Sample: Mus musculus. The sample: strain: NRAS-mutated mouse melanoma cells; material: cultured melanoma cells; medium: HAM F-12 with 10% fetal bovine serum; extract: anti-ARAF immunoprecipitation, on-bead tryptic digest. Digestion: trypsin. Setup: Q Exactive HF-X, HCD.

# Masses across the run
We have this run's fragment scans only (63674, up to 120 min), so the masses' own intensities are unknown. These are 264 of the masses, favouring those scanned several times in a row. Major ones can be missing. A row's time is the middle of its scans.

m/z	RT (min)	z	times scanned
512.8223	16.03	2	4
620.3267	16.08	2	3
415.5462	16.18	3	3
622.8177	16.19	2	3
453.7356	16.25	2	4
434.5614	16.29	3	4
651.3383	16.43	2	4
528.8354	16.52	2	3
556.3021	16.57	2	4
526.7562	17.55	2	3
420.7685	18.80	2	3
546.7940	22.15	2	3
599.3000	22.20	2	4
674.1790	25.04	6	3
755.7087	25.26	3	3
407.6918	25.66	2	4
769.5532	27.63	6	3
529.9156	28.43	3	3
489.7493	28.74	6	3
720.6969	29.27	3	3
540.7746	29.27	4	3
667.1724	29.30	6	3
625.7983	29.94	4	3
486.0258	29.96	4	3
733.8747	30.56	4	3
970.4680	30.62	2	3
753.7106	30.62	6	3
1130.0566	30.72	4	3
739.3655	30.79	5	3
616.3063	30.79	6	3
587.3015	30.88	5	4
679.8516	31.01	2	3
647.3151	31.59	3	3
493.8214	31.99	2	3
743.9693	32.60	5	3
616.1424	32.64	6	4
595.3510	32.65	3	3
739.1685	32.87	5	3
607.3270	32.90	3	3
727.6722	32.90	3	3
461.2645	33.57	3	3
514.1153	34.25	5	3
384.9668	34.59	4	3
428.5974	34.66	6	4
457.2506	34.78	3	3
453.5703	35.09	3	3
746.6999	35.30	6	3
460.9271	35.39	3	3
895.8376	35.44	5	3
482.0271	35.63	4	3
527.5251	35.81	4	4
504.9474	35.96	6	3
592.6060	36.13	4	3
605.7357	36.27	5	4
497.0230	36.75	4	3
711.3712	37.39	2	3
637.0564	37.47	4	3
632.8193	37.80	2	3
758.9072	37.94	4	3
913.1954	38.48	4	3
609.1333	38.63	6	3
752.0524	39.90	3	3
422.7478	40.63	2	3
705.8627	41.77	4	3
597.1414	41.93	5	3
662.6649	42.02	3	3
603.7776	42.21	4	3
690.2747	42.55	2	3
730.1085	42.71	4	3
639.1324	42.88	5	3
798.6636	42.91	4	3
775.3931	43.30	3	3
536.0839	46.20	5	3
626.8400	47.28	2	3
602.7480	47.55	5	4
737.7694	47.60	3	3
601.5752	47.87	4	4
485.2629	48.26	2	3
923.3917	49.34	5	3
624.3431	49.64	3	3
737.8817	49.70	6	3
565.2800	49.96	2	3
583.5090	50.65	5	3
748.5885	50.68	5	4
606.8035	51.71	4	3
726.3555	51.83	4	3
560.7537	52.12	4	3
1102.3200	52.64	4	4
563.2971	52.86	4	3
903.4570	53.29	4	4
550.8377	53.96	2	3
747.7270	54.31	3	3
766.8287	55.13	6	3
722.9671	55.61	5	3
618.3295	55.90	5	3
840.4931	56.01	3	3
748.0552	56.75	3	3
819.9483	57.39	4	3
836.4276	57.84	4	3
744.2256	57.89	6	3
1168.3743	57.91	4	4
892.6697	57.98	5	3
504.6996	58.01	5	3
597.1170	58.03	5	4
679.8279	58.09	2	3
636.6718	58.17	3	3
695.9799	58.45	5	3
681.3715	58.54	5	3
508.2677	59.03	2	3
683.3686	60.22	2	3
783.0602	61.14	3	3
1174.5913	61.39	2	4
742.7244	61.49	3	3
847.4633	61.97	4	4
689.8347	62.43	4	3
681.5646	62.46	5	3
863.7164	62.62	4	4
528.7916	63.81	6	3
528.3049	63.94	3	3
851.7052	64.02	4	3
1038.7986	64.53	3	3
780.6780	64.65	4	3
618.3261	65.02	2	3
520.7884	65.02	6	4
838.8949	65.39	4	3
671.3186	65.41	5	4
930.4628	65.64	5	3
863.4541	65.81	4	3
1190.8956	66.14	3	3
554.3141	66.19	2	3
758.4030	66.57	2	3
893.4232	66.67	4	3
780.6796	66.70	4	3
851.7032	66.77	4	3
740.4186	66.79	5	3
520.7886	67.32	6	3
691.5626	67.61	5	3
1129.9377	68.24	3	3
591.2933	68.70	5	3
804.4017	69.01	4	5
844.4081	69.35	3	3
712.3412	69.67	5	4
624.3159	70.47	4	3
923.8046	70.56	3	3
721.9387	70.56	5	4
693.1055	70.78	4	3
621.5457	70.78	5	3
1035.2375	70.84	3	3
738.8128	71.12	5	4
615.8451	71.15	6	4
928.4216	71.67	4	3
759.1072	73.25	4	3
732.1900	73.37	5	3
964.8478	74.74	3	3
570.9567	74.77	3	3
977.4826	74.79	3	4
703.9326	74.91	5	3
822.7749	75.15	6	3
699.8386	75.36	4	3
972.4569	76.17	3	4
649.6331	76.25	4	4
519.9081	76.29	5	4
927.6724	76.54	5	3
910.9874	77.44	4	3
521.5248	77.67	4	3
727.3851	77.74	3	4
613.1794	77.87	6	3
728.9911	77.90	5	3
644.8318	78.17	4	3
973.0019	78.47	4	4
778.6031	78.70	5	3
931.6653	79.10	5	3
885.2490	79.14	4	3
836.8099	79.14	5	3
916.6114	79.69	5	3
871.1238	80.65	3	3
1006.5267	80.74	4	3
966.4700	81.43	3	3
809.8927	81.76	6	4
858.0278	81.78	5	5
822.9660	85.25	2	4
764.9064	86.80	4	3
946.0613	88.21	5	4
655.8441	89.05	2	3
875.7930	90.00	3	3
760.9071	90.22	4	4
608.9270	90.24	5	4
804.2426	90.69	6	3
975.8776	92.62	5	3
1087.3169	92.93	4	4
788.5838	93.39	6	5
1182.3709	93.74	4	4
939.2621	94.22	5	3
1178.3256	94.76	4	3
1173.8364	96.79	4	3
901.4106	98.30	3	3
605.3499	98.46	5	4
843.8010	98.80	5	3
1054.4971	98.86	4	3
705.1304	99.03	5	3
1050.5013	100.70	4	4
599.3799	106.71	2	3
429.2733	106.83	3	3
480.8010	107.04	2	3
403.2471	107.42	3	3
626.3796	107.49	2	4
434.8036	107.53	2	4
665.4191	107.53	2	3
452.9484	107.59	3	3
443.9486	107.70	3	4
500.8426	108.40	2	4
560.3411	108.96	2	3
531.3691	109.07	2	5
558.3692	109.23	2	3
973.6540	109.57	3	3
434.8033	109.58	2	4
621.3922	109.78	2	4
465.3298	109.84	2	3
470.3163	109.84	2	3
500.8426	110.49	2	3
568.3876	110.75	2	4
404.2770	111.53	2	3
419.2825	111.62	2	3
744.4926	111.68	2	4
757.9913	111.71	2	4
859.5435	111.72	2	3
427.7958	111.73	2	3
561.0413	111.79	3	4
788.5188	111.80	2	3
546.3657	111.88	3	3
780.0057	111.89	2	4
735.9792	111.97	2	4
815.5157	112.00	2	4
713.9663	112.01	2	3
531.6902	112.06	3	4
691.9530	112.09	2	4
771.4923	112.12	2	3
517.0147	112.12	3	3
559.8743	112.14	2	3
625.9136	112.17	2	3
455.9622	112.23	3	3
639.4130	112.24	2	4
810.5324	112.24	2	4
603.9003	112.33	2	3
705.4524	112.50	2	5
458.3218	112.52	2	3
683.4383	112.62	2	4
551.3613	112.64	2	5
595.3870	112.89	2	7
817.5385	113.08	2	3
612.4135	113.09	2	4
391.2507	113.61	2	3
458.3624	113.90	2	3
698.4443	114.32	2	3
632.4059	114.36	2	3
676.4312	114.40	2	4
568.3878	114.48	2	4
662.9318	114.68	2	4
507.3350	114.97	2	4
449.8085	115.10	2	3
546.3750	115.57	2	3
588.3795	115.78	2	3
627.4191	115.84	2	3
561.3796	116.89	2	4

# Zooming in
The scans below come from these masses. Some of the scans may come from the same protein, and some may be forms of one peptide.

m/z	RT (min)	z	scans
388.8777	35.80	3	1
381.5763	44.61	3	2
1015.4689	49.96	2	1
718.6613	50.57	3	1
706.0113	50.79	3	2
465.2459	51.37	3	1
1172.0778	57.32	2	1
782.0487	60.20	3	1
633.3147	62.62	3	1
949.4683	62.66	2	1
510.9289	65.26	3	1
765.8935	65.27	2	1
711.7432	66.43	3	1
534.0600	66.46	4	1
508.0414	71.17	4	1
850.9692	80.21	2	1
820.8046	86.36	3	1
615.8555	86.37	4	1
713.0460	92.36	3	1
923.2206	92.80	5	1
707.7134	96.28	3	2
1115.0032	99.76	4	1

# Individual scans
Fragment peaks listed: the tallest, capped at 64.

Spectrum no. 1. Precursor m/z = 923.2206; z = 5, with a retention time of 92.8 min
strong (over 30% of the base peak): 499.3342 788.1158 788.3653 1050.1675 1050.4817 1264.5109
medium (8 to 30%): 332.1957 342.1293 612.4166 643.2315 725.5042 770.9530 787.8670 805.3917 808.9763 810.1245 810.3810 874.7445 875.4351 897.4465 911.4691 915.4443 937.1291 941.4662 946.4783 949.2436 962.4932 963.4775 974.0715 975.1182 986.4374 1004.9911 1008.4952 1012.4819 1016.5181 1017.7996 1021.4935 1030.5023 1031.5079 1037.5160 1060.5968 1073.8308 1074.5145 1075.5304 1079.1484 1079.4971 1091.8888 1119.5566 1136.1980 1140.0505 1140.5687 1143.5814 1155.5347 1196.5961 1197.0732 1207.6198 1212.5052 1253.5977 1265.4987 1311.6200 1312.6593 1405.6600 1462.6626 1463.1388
Ions assigned:
y4	499.3342
y5 +L	612.4166
y6 +I	725.5042
y14^2	875.4351
y16^2 +AA	946.4783
y21^2	1253.5977
y25^3	1017.7996
y26^3 +P	1050.1675
y27^3 +S	1079.1484
b3 +AFL	332.1957
b7	805.3917
b11	1264.5109
PED internal	342.1293
PEDWD internal	643.2315
Leading candidate: AFLATDWNDDDLSPEDWDDLEEQAAHYHDDDELILPVKR [0.90]

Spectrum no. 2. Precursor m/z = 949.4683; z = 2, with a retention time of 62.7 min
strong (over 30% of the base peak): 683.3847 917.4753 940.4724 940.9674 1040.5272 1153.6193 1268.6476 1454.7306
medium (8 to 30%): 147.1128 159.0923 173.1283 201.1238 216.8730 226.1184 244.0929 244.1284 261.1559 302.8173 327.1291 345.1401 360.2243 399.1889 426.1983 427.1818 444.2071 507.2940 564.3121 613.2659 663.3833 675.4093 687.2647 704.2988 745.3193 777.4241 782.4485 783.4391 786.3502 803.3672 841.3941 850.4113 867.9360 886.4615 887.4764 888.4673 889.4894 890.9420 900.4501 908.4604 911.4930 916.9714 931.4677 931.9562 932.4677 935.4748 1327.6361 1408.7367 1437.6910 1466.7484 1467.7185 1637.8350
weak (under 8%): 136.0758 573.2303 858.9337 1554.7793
Ions assigned:
y1 +K	147.1128
y6	683.3847
y7 +V	782.4485
y8 +E	911.4930
y9 +E	1040.5272
y10 +I	1153.6193
y11 +D	1268.6476
y12 +W	1454.7306
b2 +QD	244.0929
b3 +T	345.1401
b4 +V	444.2071
b6 +WD	745.3193
y12-NH3	1437.6910
b3-H2O	327.1291
b4-H2O	426.1983
b4-NH3	427.1818
b5-NH3	613.2659
prec-H2O^2	940.4724
TV-CO internal	173.1283
TV internal	201.1238
immonium W	159.0923
prec-H2O^2 M+1	940.9674
Leading candidate: QDTVWDIEEVPRPEGK [0.99]

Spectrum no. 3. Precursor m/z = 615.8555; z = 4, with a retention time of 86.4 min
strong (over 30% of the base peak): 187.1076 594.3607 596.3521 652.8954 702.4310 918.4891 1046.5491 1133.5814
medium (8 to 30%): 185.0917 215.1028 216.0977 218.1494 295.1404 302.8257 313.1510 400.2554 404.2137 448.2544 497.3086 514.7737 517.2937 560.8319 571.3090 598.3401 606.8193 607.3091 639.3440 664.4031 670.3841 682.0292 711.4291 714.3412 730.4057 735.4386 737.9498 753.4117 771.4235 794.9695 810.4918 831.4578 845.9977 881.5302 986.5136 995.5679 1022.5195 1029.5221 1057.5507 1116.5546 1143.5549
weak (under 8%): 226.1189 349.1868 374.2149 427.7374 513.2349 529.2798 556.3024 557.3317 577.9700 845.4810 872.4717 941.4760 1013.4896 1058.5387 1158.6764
Ions assigned:
y4	400.2554
y5 +P	497.3086
y6 +P	594.3607
y10^2	560.8319
y11^2 +A	596.3521
y12^2 +L	652.8954
y13^2 +V	702.4310
y14^2 +A	737.9498
y15^2 +N	794.9695
b2 +DV	215.1028
b5 +LKD	571.3090
b7 +VT	771.4235
b8 +T	872.4717
b9 +N	986.5136
b10 +A	1057.5507
b10^2	529.2798
b7-H2O	753.4117
b8-H2O^2	427.7374
a2	187.1076
TN internal	216.0977
PPPG internal	349.1868
PPPGV internal	448.2544
Leading candidate: DVLKDVTTNAVLAWRAIPPPGVK [0.99]

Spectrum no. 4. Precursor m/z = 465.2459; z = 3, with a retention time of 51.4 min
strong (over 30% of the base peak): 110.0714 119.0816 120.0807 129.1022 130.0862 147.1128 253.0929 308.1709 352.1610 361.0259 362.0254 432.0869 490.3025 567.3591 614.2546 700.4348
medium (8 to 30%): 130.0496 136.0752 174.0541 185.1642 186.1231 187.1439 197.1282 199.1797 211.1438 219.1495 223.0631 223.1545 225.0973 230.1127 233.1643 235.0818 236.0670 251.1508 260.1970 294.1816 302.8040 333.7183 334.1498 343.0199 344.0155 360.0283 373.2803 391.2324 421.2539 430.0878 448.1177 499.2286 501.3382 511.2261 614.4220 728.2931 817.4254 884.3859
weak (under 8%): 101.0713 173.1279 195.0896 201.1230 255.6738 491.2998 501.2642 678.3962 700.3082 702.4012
Ions assigned:
y1 +K	147.1128
y2 +I	260.1970
y3 +L	373.2803
y3^2	187.1439
y4^2 +H	255.6738
y5 +G	567.3591
y6^2 +V	333.7183
b2 +DH	253.0929
b3 +V	352.1610
b4 +F	499.2286
b5 +D	614.2546
b6 +N	728.2931
b8 +VG	884.3859
b9^2 +H	511.2261
y1-H2O	129.1022
y1-NH3	130.0862
b2-H2O	235.0818
b3-H2O	334.1498
a2	225.0973
a6	700.3082
HL-CO internal	223.1545
HL internal	251.1508
GHL internal	308.1709
GHLI internal	421.2539
immonium H	110.0714
immonium F	120.0807
Leading candidate: DHVFDNVGHLIK [0.99]

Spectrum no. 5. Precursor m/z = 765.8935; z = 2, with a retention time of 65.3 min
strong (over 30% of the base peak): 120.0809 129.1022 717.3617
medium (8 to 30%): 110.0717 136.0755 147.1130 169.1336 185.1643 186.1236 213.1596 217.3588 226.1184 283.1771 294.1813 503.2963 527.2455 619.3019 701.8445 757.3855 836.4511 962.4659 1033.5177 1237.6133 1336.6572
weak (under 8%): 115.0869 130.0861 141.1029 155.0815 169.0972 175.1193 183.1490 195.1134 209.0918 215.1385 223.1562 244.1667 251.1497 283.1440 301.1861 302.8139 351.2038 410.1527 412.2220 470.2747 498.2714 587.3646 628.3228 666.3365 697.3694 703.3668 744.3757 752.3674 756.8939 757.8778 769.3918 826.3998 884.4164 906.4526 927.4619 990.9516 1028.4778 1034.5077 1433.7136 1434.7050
Ions assigned:
y1 +K	147.1130
y4 +ARE	503.2963
y6 +AE	703.3668
y9 +GAM	962.4659
y10 +A	1033.5177
y12 +GF	1237.6133
y12^2	619.3019
y13 +V	1336.6572
y14 +P	1433.7136
y14^2	717.3617
b2 +PP	195.1134
b3 +V	294.1813
b4 +G	351.2038
b5 +F	498.2714
b8 +AGA	697.3694
b11 +MAE	1028.4778
b13^2 +AR	628.3228
y1-H2O	129.1022
y1-NH3	130.0861
a5	470.2747
prec-H2O^2	756.8939
prec-NH3^2	757.3855
immonium F	120.0809
y14 M+1	1434.7050
Leading candidate: PPVGFAGAMAEAREK [0.99]

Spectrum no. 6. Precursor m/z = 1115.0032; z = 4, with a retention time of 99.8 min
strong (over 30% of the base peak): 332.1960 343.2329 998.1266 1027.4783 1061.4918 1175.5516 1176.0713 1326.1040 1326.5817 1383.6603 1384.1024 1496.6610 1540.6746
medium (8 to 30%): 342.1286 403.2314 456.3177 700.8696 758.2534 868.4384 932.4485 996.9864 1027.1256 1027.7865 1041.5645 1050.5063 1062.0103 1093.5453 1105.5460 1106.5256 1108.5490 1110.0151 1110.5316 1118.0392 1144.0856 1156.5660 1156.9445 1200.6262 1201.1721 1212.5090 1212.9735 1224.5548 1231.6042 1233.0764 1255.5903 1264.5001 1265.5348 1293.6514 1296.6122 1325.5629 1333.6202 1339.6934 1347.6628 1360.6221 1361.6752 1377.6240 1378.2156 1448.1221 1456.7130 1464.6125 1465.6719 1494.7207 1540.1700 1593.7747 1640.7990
Ions assigned:
y3 +PVK	343.2329
y4 +L	456.3177
y9	1041.5645
y11 +HD	1293.6514
y12 +Y	1456.7130
y13 +H	1593.7747
y15^2 +AA	868.4384
y16^2 +Q	932.4485
y17^2 +E	996.9864
y18^2 +E	1061.4918
y19^2 +L	1118.0392
y20^2 +D	1175.5516
y21^2 +D	1233.0764
y22^2 +W	1326.1040
y24^2 +ED	1448.1221
y25^2 +P	1496.6610
y25^3	998.1266
y26^2 +S	1540.1700
y26^3	1027.1256
b3 +AFL	332.1960
b4 +A	403.2314
b11	1264.5001
b13 +LS	1464.6125
y21-NH3^2	1224.5548
PED internal	342.1286
PEDWDD internal	758.2534
y26^2 M+1	1540.6746
Leading candidate: AFLATDWNDDDLSPEDWDDLEEQAAHYHDDDELILPVK at M+1 [0.99]

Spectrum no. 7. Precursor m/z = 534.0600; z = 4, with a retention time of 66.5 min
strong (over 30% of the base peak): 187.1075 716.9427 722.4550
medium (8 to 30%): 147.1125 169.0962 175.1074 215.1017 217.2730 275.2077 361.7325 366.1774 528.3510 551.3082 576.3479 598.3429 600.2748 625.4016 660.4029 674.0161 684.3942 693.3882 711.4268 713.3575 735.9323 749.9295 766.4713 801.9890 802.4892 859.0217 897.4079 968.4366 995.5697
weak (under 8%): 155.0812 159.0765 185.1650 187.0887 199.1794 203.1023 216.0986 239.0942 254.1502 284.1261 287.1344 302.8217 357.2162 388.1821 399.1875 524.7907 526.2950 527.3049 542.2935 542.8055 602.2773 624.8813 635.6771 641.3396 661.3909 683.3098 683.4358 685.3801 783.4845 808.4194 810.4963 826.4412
Ions assigned:
y1 +K	147.1125
y2 +K	275.2077
y5 +PGV	528.3510
y6 +P	625.4016
y7 +P	722.4550
y7^2	361.7325
y11^2	624.8813
y12^2 +A	660.4029
y13^2 +L	716.9427
y14^2 +V	766.4713
y15^2 +A	801.9890
y16^2 +N	859.0217
b2 +DV	215.1017
b6	602.2773
b4-H2O	399.1875
b12-NH3^2	641.3396
a2	187.1075
PG internal	155.0812
TT-CO internal	175.1074
TT internal	203.1023
TN internal	216.0986
PGV internal	254.1502
TNA internal	287.1344
TTNA internal	388.1821
LAWR internal	527.3049
PPPGVK internal	576.3479
y15^2 M+1	802.4892
Leading candidate: DVTTNAVLAWRAIPPPGVKK [0.99]

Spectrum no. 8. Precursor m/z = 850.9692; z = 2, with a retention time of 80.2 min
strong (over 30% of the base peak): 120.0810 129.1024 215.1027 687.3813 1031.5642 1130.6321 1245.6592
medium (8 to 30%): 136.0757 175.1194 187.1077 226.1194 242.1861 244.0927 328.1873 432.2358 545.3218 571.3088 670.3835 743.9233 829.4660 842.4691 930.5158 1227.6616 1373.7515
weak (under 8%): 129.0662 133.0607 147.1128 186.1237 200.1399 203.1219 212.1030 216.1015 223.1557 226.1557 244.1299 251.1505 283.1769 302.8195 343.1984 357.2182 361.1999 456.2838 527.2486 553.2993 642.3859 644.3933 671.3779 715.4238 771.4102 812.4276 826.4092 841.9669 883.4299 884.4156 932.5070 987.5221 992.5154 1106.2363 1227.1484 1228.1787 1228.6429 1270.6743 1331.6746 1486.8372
Ions assigned:
y1 +R	175.1194
y2 +W	361.1999
y3 +A	432.2358
y4 +L	545.3218
y5 +V	644.3933
y6 +A	715.4238
y7 +N	829.4660
y8 +T	930.5158
y9 +T	1031.5642
y10 +V	1130.6321
y11 +D	1245.6592
y12 +K	1373.7515
y12^2	687.3813
y13 +L	1486.8372
y13^2	743.9233
b2 +DV	215.1027
b3 +L	328.1873
b4 +K	456.2838
b5 +D	571.3088
b6 +V	670.3835
y11-NH3	1228.6429
b5-H2O	553.2993
a2	187.1077
a6	642.3859
prec-H2O^2	841.9669
LK internal	242.1861
KD internal	244.1299
KDV internal	343.1984
Leading candidate: DVLKDVTTNAVLAWR [0.99]

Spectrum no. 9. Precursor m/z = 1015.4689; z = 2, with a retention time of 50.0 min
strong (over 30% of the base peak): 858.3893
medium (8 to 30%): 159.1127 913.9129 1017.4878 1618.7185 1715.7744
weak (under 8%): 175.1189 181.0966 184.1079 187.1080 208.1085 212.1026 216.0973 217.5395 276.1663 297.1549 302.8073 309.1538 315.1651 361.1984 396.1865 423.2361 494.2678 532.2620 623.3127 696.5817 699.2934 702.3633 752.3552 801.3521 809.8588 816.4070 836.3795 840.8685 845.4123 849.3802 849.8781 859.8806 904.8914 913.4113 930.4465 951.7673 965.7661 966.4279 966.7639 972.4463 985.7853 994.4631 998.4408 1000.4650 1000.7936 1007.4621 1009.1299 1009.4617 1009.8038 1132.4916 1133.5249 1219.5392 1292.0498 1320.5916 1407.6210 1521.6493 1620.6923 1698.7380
Ions assigned:
y1 +R	175.1189
y2 +W	361.1984
y4 +GN	532.2620
y6 +GL	702.3633
y7 +N	816.4070
y8 +N	930.4465
y9 +S	1017.4878
y10 +D	1132.4916
y11 +S	1219.5392
y12 +T	1320.5916
y13 +S	1407.6210
y14 +N	1521.6493
y15 +P	1618.7185
y15^2	809.8588
y16 +P	1715.7744
y16^2	858.3893
b2 +SV	187.1080
b3 +Q	315.1651
b6 +PPN	623.3127
y8-NH3	913.4113
y9-NH3	1000.4650
y15-NH3^2	801.3521
y16-NH3	1698.7380
y16-H2O^2	849.3802
y16-NH3^2	849.8781
y17-NH3^2	913.9129
b3-H2O	297.1549
a2	159.1127
PN-CO internal	184.1079
PN internal	212.1026
PPN internal	309.1538
PPNS internal	396.1865
Leading candidate: SVQPPNSTSDSNNGLGNWR [0.99]

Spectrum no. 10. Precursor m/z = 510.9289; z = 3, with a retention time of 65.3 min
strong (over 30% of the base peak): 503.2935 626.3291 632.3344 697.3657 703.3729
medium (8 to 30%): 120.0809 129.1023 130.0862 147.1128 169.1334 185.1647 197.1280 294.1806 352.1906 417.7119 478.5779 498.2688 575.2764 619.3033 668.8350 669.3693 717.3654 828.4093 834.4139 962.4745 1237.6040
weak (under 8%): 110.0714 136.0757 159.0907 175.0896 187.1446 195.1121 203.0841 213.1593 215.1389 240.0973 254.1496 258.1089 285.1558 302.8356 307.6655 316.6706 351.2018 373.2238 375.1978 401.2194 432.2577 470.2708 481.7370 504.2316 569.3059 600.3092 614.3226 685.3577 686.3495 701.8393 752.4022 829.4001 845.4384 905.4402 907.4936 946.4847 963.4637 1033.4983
Same neutral mass as scan 5, at another charge and at about the same time. The peaks in common include that scan's y1, y4, y6, y9, y10, y12, y12^2 and y14^2.
Ions assigned:
y1 +K	147.1128
y3 +RE	432.2577
y4 +A	503.2935
y5 +E	632.3344
y5^2	316.6706
y6 +A	703.3729
y6^2	352.1906
y7 +M	834.4139
y7^2	417.7119
y8 +A	905.4402
y9 +G	962.4745
y9^2	481.7370
y10 +A	1033.4983
y12 +GF	1237.6040
y12^2	619.3033
y13^2 +V	668.8350
y14^2 +P	717.3654
y14^3	478.5779
b2 +PP	195.1121
b3 +V	294.1806
b4 +G	351.2018
b5 +F	498.2688
b6 +A	569.3059
b7 +G	626.3291
b8 +A	697.3657
b9 +M	828.4093
y1-H2O	129.1023
y1-NH3	130.0862
y5-H2O	614.3226
y5-H2O^2	307.6655
y6-H2O	685.3577
y6-NH3	686.3495
a8	669.3693
PV-CO internal	169.1334
AM-CO internal	175.0896
PV internal	197.1280
AM internal	203.0841
PVG internal	254.1496
PVGF internal	401.2194
immonium F	120.0809
Leading candidate: PPVGFAGAMAEAREK [0.99]

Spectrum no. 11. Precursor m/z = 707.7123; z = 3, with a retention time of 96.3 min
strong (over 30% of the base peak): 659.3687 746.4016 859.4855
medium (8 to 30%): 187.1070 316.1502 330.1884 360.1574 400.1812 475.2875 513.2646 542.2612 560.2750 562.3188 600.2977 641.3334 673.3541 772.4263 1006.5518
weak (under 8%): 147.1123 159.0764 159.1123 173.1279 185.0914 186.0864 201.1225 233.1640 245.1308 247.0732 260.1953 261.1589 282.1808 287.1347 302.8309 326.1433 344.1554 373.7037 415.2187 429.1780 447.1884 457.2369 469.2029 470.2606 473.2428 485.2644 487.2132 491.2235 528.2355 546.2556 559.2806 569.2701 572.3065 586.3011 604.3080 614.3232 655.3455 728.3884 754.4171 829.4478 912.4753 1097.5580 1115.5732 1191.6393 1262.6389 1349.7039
Ions assigned:
y1 +K	147.1123
y2 +I	260.1953
y4 +SQ	475.2875
y5 +S	562.3188
y6 +P	659.3687
y6^2	330.1884
y7 +S	746.4016
y7^2	373.7037
y8 +L	859.4855
y9 +F	1006.5518
y11 +GQ	1191.6393
y13 +GT	1349.7039
b2 +VS	187.1070
b4 +LD	415.2187
b5 +M	546.2556
b7 +LL	772.4263
b8 +G	829.4478
b11 +TGQ	1115.5732
b12 +F	1262.6389
y7-H2O	728.3884
b3-H2O	282.1808
b6-H2O	641.3334
b7-H2O	754.4171
b9-H2O	912.4753
b11-H2O	1097.5580
a2	159.1123
GT internal	159.0764
SL-CO internal	173.1279
SP internal	185.0914
GQ internal	186.0864
SL internal	201.1225
FL-CO internal	233.1640
ML internal	245.1308
DM internal	247.0732
FL internal	261.1589
TGQ internal	287.1347
SLD internal	316.1502
GTGQ internal	344.1554
LDM internal	360.1574
PSSQ internal	400.1812
SLDM internal	447.1884
LDML internal	473.2428
PSSQI internal	513.2646
Leading candidate: VSLDMLLGTGQFLSPSSQIK [0.99]

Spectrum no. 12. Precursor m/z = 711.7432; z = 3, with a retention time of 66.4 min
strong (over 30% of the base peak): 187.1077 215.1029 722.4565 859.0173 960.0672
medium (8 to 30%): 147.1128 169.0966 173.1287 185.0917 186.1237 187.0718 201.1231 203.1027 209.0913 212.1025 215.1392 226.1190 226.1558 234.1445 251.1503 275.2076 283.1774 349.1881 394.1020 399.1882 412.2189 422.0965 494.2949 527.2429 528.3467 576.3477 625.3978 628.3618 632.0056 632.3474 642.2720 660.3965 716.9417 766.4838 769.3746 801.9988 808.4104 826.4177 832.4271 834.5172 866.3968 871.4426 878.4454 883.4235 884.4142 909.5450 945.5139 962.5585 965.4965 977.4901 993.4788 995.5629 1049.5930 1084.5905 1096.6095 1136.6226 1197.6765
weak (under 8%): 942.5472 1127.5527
Same neutral mass as scan 7, at another charge and at about the same time. Shared peaks include scan 7's y5, y6, y7, y12^2, y13^2, y14^2, y15^2 and y16^2.
Ions assigned:
y1 +K	147.1128
y2 +K	275.2076
y5 +PGV	528.3467
y6 +P	625.3978
y7 +P	722.4565
y12^2	660.3965
y13^2 +L	716.9417
y14^2 +V	766.4838
y15^2 +A	801.9988
y16^2 +N	859.0173
y17^2 +T	909.5450
y18^2 +T	960.0672
b2 +DV	215.1029
b4-H2O	399.1882
a2	187.1077
VT-CO internal	173.1287
TT-H2O internal	185.0917
VT internal	201.1231
TT internal	203.1027
PPPG internal	349.1881
PPPGVK internal	576.3477
Leading candidate: DVTTNAVLAWRAIPPPGVKK [0.99]

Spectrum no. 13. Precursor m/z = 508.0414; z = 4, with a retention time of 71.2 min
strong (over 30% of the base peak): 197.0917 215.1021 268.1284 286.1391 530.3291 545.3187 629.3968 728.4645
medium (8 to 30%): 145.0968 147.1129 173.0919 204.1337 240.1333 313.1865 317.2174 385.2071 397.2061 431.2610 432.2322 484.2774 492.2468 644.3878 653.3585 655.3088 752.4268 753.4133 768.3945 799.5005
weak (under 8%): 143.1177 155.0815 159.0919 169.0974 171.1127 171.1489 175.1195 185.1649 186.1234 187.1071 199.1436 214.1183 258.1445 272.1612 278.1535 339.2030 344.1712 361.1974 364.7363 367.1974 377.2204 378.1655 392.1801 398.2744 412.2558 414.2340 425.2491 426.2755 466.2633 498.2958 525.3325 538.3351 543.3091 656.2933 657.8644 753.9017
Relative to scan 8, this peptide measures about 328.21 Da heavier. Shared peaks include that scan's y1, y2, y3, y4 and y5. Moved by the same mass: that scan's b2 to 543.3091 (b5 here).
Ions assigned:
y1 +R	175.1195
y2 +W	361.1974
y3 +A	432.2322
y4 +L	545.3187
y5 +V	644.3878
b5	543.3091
b5^2	272.1612
b12^2	657.8644
y2-NH3	344.1712
immonium W	159.0919
Leading candidate: LSKDVLKDVTTNAVLAWR [0.90]
Apparently also in the isolation window: KQPALDVLYDVMK [z=3] - y1 147.1129, y2 278.1535, y3 377.2204, b4 425.2491, y4 492.2468, b5 538.3351, b6 653.3585, y5 655.3088, b7 752.4268, y6 768.3945

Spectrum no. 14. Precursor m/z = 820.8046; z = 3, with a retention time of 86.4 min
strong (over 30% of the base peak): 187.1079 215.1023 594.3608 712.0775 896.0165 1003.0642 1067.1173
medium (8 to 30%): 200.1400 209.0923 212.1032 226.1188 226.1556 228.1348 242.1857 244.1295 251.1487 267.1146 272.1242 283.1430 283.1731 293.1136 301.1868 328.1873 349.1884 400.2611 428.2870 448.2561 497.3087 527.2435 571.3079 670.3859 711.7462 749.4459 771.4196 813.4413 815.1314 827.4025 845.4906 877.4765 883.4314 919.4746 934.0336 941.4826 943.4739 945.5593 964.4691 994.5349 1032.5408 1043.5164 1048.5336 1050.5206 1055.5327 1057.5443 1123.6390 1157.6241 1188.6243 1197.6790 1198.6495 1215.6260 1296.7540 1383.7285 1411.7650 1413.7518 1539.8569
Same neutral mass as scan 3, in a different charge state and at about the same time. The peaks in common include scan 3's b2, b5, b7, b10, y4, y5 and y6.
Ions assigned:
y4	400.2611
y5 +P	497.3087
y6 +P	594.3608
y16^2	845.4906
y17^2 +T	896.0165
y18^2 +V	945.5593
y19^2 +D	1003.0642
y20^2 +K	1067.1173
y20^3	711.7462
y21^2 +L	1123.6390
b2 +DV	215.1023
b3 +L	328.1873
b5 +KD	571.3079
b6 +V	670.3859
b7 +T	771.4196
b10 +TNA	1057.5443
b16^2	877.4765
b17^2 +I	934.0336
y19-NH3^2	994.5349
a2	187.1079
prec-NH3^3	815.1314
LK internal	242.1857
KD internal	244.1295
PPPG internal	349.1884
PPPGV internal	448.2561
y20^3 M+1	712.0775
Leading candidate: DVLKDVTTNAVLAWRAIPPPGVK [0.99]

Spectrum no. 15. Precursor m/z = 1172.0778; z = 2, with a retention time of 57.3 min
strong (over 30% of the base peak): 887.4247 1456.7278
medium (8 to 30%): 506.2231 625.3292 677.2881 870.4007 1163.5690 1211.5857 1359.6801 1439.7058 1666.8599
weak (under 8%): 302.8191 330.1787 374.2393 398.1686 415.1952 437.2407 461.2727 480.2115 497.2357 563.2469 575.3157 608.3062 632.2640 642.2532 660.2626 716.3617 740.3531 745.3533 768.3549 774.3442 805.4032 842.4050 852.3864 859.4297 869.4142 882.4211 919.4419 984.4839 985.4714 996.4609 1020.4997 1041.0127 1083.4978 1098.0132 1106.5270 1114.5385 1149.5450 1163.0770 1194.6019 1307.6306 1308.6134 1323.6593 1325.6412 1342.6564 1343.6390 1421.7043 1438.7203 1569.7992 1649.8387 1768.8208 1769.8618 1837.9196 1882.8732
Ions assigned:
y3 +KNL	374.2393
y4 +S	461.2727
y5 +N	575.3157
y7 +TE	805.4032
y8 +N	919.4419
y9 +T	1020.4997
y10 +E	1149.5450
y12 +PL	1359.6801
y13 +P	1456.7278
y14 +L	1569.7992
y15 +P	1666.8599
y17 +GN	1837.9196
y19^2 +KD	1041.0127
b4	506.2231
b5 +G	563.2469
b6 +N	677.2881
b7 +P	774.3442
b8 +L	887.4247
b9 +P	984.4839
b11 +PL	1194.6019
b12 +E	1323.6593
b16	1768.8208
b17 +N	1882.8732
b18^2 +S	985.4714
b20^2 +KN	1106.5270
y12-NH3	1342.6564
y13-H2O	1438.7203
y13-NH3	1439.7058
y15-NH3	1649.8387
b6-NH3	660.2626
b8-H2O	869.4142
b8-NH3	870.4007
b20-NH3^2	1098.0132
a8	859.4297
prec-H2O^2	1163.0770
prec-NH3^2	1163.5690
NSK internal	330.1787
KDGN internal	415.1952
PPLE internal	437.2407
Leading candidate: FDKDGNPLPPLETNTENSKNL [0.99]

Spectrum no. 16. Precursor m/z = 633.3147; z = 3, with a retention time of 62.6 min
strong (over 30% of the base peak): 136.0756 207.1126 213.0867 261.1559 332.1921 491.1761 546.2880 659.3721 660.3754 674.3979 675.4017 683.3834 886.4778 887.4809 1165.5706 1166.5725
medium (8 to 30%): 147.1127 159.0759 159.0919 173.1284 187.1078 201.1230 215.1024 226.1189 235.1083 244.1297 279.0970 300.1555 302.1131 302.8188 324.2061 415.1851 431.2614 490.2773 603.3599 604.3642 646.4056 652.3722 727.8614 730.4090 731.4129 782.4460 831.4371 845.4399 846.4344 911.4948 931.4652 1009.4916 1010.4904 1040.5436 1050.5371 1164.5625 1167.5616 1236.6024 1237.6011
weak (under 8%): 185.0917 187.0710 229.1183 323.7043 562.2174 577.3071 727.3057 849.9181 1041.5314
The same neutral mass as scan 2, at another charge and at about the same time. Recurring here: that scan's y1, y6, y7, y8 and y9.
Ions assigned:
y1 +K	147.1127
y6	683.3834
y7 +V	782.4460
y8 +E	911.4948
y9 +E	1040.5436
y10^2 +I	577.3071
y12^2 +WD	727.8614
y2-NH3	187.1078
b6-H2O	727.3057
immonium W	159.0919
Leading candidate: QDTVWDIEEVPRPEGK [0.90]
Apparently also in the isolation window: AYVRLAPDYDALDVANK [z=3] - b2 235.1083, y2 261.1559, y3 332.1921, y4 431.2614, b4 490.2773, y5 546.2880, b5 603.3599, y6 659.3721, b6 674.3979, y7 730.4090, y8 845.4399, b8 886.4778, b10 1164.5625

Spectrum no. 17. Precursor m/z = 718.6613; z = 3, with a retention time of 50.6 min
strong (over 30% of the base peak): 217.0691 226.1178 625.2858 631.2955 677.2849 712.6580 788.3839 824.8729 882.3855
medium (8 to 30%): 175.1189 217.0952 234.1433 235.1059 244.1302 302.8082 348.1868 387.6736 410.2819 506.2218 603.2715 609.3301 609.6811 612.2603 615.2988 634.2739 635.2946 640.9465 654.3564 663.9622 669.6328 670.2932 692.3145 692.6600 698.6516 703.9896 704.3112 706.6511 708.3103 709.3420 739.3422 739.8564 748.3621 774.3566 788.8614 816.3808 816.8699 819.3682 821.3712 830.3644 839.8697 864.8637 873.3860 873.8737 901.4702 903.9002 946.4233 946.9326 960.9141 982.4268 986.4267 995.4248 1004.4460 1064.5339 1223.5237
Against scan 15, this peptide measures about 189.18 Da lighter. The peaks in common include scan 15's b4 and b6. Shifted by that mass, divided by the ion's charge: that scan's y19^2 to 946.4233 (y17^2 here).
Ions assigned:
y2 +SK	234.1433
y3 +N	348.1868
y6 +NTE	692.3145
y11^2	634.2739
y13^2 +PL	739.3422
y15^2 +GN	824.8729
y16^2 +D	882.3855
y17^2 +K	946.4233
y17^3	631.2955
y18^3 +D	669.6328
b4	506.2218
b6 +GN	677.2849
b7^2 +P	387.6736
b16^2	903.9002
b17^2 +N	960.9141
y16-H2O^2	873.3860
y16-NH3^2	873.8737
b15-H2O^2	830.3644
b18-H2O^2	995.4248
a2	235.1059
prec-H2O^3	712.6580
DK internal	244.1302
y17^2 M+1	946.9326
Leading candidate: FDKDGNPLPPLETNTENSK and a calcium ion in place of two protons (+37.947 Da), position not fixed by the fragments [0.90]

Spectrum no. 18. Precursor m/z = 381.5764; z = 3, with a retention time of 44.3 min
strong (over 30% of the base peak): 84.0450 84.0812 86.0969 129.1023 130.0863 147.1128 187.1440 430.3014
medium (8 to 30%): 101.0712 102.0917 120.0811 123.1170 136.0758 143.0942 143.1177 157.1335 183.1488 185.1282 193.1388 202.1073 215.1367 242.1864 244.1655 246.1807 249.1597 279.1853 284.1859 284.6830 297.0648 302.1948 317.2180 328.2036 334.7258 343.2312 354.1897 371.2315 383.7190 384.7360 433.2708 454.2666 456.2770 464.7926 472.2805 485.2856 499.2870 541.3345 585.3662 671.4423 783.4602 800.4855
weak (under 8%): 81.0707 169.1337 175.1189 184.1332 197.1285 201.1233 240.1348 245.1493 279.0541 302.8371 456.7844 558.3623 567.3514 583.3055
Ions assigned:
y1 +K	147.1128
y2 +V	246.1807
y3 +A	317.2180
y4 +L	430.3014
y5 +Q	558.3623
y6 +L	671.4423
y7 +E	800.4855
y8^2 +K	464.7926
b2 +TL	215.1367
b3 +K	343.2312
b4 +E	472.2805
b5 +L	585.3662
y1-H2O	129.1023
y1-NH3	130.0863
y5-NH3	541.3345
y7-NH3	783.4602
y8-NH3^2	456.2770
b2-H2O	197.1285
b4-H2O	454.2666
b5-H2O	567.3514
a2	187.1440
LA-CO internal	157.1335
LA internal	185.1282
LK internal	242.1864
KELQ internal	499.2870
immonium E-H2O	84.0450
immonium K-NH3	84.0812
immonium L/I	86.0969
immonium Q	101.0712
Leading candidate: TLKELQLAVK [0.99]

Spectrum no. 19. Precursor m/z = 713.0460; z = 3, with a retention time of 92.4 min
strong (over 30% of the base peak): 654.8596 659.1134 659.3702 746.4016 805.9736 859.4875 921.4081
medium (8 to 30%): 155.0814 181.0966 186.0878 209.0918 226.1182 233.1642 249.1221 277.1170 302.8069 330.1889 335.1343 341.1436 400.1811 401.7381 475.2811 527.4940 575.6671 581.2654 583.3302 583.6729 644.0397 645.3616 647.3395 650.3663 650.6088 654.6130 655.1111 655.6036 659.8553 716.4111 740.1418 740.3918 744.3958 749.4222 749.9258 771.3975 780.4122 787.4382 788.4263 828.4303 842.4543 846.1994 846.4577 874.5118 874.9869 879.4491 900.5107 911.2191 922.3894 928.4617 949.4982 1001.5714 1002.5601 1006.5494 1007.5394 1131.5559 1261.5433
Against scan 11, the neutral mass is about 16.00 Da heavier. Recurring here: scan 11's y4, y6, y6^2, y7, y8 and y9. Shifted by that mass: scan 11's b7 to 788.4263, b11 to 1131.5559.
Ions assigned:
y4	475.2811
y6 +PS	659.3702
y6^2	330.1889
y7 +S	746.4016
y8 +L	859.4875
y9 +F	1006.5494
b7	788.4263
b11	1131.5559
y8-NH3	842.4543
PSSQ internal	400.1811
Leading candidate: VSLDM[+15.9949]LLGTGQFLSPSSQIK [0.90]

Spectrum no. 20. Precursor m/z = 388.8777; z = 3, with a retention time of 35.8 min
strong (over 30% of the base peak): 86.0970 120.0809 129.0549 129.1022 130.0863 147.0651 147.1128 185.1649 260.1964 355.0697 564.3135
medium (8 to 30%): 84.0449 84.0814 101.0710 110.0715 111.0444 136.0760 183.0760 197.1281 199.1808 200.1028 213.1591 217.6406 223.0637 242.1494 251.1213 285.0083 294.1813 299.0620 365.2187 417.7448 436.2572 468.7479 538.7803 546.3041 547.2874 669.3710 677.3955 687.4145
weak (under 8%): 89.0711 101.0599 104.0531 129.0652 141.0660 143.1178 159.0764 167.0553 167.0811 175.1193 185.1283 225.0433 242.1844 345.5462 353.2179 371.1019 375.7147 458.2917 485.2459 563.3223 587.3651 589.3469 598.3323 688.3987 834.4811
Ions assigned:
y1 +K	147.1128
y6	687.4145
y7 +F	834.4811
y7^2	417.7448
b2 +AQ	200.1028
y1-H2O	129.1022
y1-NH3	130.0863
y9-NH3^2	538.7803
b2-NH3	183.0760
immonium E-H2O	84.0449
immonium K-NH3	84.0814
immonium L/I	86.0970
immonium Q	101.0710
immonium M	104.0531
immonium F	120.0809
Leading candidate: AQMFAERLAK [0.99]

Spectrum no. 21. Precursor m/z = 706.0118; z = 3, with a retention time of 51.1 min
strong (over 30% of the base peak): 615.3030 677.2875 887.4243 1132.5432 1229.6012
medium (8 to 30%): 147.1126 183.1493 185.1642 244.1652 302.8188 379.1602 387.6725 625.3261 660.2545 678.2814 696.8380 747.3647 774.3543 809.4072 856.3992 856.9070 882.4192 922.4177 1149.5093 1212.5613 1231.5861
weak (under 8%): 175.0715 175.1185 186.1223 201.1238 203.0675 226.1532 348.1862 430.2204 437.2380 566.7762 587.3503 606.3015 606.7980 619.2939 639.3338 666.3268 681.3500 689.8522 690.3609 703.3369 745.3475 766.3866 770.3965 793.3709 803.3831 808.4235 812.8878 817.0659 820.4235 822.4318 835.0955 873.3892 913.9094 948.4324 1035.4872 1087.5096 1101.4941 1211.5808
Against scan 17, this peptide measures about 37.95 Da lighter. The peaks in common include that scan's b6, b7^2 and y3. Shifted by that mass, divided by the ion's charge: scan 17's y11^2 to 615.3030.
Ions assigned:
y1 +K	147.1126
y3 +NS	348.1862
y7	793.3709
y8 +E	922.4177
y9 +L	1035.4872
y10 +P	1132.5432
y10^2	566.7762
y11 +P	1229.6012
y11^2	615.3030
b6	677.2875
b7^2 +P	387.6725
b8 +L	887.4243
y11-H2O	1211.5808
y11-NH3	1212.5613
y11-H2O^2	606.3015
y11-NH3^2	606.7980
b6-NH3	660.2545
b7-NH3^2	379.1602
PPLE internal	437.2380
Leading candidate: FDKDGNPLPPLETNTENSK [0.99]

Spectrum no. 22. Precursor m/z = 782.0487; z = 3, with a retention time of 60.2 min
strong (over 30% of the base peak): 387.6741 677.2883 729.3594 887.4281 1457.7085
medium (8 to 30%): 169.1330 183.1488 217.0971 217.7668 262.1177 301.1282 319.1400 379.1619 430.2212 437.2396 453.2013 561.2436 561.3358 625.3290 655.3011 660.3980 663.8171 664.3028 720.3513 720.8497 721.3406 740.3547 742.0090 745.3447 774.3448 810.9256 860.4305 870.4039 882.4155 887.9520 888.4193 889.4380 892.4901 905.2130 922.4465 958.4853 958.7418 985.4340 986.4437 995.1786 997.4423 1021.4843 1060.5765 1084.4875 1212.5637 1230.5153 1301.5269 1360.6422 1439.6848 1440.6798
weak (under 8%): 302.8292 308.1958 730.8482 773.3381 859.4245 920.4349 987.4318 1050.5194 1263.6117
Ions assigned:
y8	920.4349
y9 +T	1021.4843
y11 +LE	1263.6117
y12 +P	1360.6422
y13 +P	1457.7085
y13^2	729.3594
b6	677.2883
b7 +P	774.3448
b7^2	387.6741
b8 +L	887.4281
y13-H2O	1439.6848
y13-NH3	1440.6798
y13-H2O^2	720.3513
y13-NH3^2	720.8497
b7-NH3^2	379.1619
b8-NH3	870.4039
PLP internal	308.1958
PPLE internal	437.2396
Leading candidate: FDKDGNPLPPLETNTENSKN[+0.9840]L [0.30]; alternatively FDKDGNPLPPLETN[+0.9840]TENSKNL [0.30]; alternatively FDKDGNPLPPLETNTEN[+0.9840]SKNL [0.25]; alternatively none of these [0.15]

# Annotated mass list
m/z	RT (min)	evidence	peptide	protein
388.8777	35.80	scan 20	AQMFAERLAK	Ddx27
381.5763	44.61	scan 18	TLKELQLAVK	BC005685 protein (Q99J11)
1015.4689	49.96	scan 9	SVQPPNSTSDSNNGLGNWR	Tnrc6b
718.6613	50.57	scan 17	FDKDGNPLPPLETNTENSK and a calcium ion in place of two protons (+37.947 Da), position not fixed by the fragments	BC005685 protein (Q99J11)
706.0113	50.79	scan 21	FDKDGNPLPPLETNTENSK	BC005685 protein (Q99J11)
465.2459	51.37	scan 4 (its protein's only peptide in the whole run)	DHVFDNVGHLIK	Shc4 (rests on one peptide)
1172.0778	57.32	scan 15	FDKDGNPLPPLETNTENSKNL	BC005685 protein (Q99J11)
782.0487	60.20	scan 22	FDKDGNPLPPLETNTENSKN[+0.9840]L (site uncertain)	BC005685 protein (Q99J11)
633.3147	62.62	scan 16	QDTVWDIEEVPRPEGK	Tnrc6b
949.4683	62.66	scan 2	QDTVWDIEEVPRPEGK	Tnrc6b
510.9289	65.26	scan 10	PPVGFAGAMAEAREK	BC005685 protein (Q99J11)
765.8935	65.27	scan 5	PPVGFAGAMAEAREK	BC005685 protein (Q99J11)
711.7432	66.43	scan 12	DVTTNAVLAWRAIPPPGVKK	BC005685 protein (Q99J11)
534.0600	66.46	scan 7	DVTTNAVLAWRAIPPPGVKK	BC005685 protein (Q99J11)
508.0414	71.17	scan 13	LSKDVLKDVTTNAVLAWR	BC005685 protein (Q99J11)
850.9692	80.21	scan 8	DVLKDVTTNAVLAWR	BC005685 protein (Q99J11)
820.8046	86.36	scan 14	DVLKDVTTNAVLAWRAIPPPGVK	BC005685 protein (Q99J11)
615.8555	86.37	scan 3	DVLKDVTTNAVLAWRAIPPPGVK	BC005685 protein (Q99J11)
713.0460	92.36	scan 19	VSLDM[+15.9949]LLGTGQFLSPSSQIK	BC005685 protein (Q99J11)
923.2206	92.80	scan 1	AFLATDWNDDDLSPEDWDDLEEQAAHYHDDDELILPVKR	BC005685 protein (Q99J11)
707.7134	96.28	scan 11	VSLDMLLGTGQFLSPSSQIK	BC005685 protein (Q99J11)
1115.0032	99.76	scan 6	AFLATDWNDDDLSPEDWDDLEEQAAHYHDDDELILPVK at M+1	BC005685 protein (Q99J11)

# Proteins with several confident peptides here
- Scans 1, 3, 5, 6, 7, 8, 10, 11, 12, 13, 14, 15, 17, 18, 19, 21 and 22: 11 peptides of BC005685 protein (BC005685, Q99J11). These scans cover residues 7-45, 61-75, 105-114, 179-225 and 384-404 of its 404 residues.
- Scans 2, 9 and 16: 2 peptides of Trinucleotide repeat-containing gene 6B protein (Tnrc6b, Q8BKI2). These scans cover residues 304-322 and 667-682 of its 1810 residues.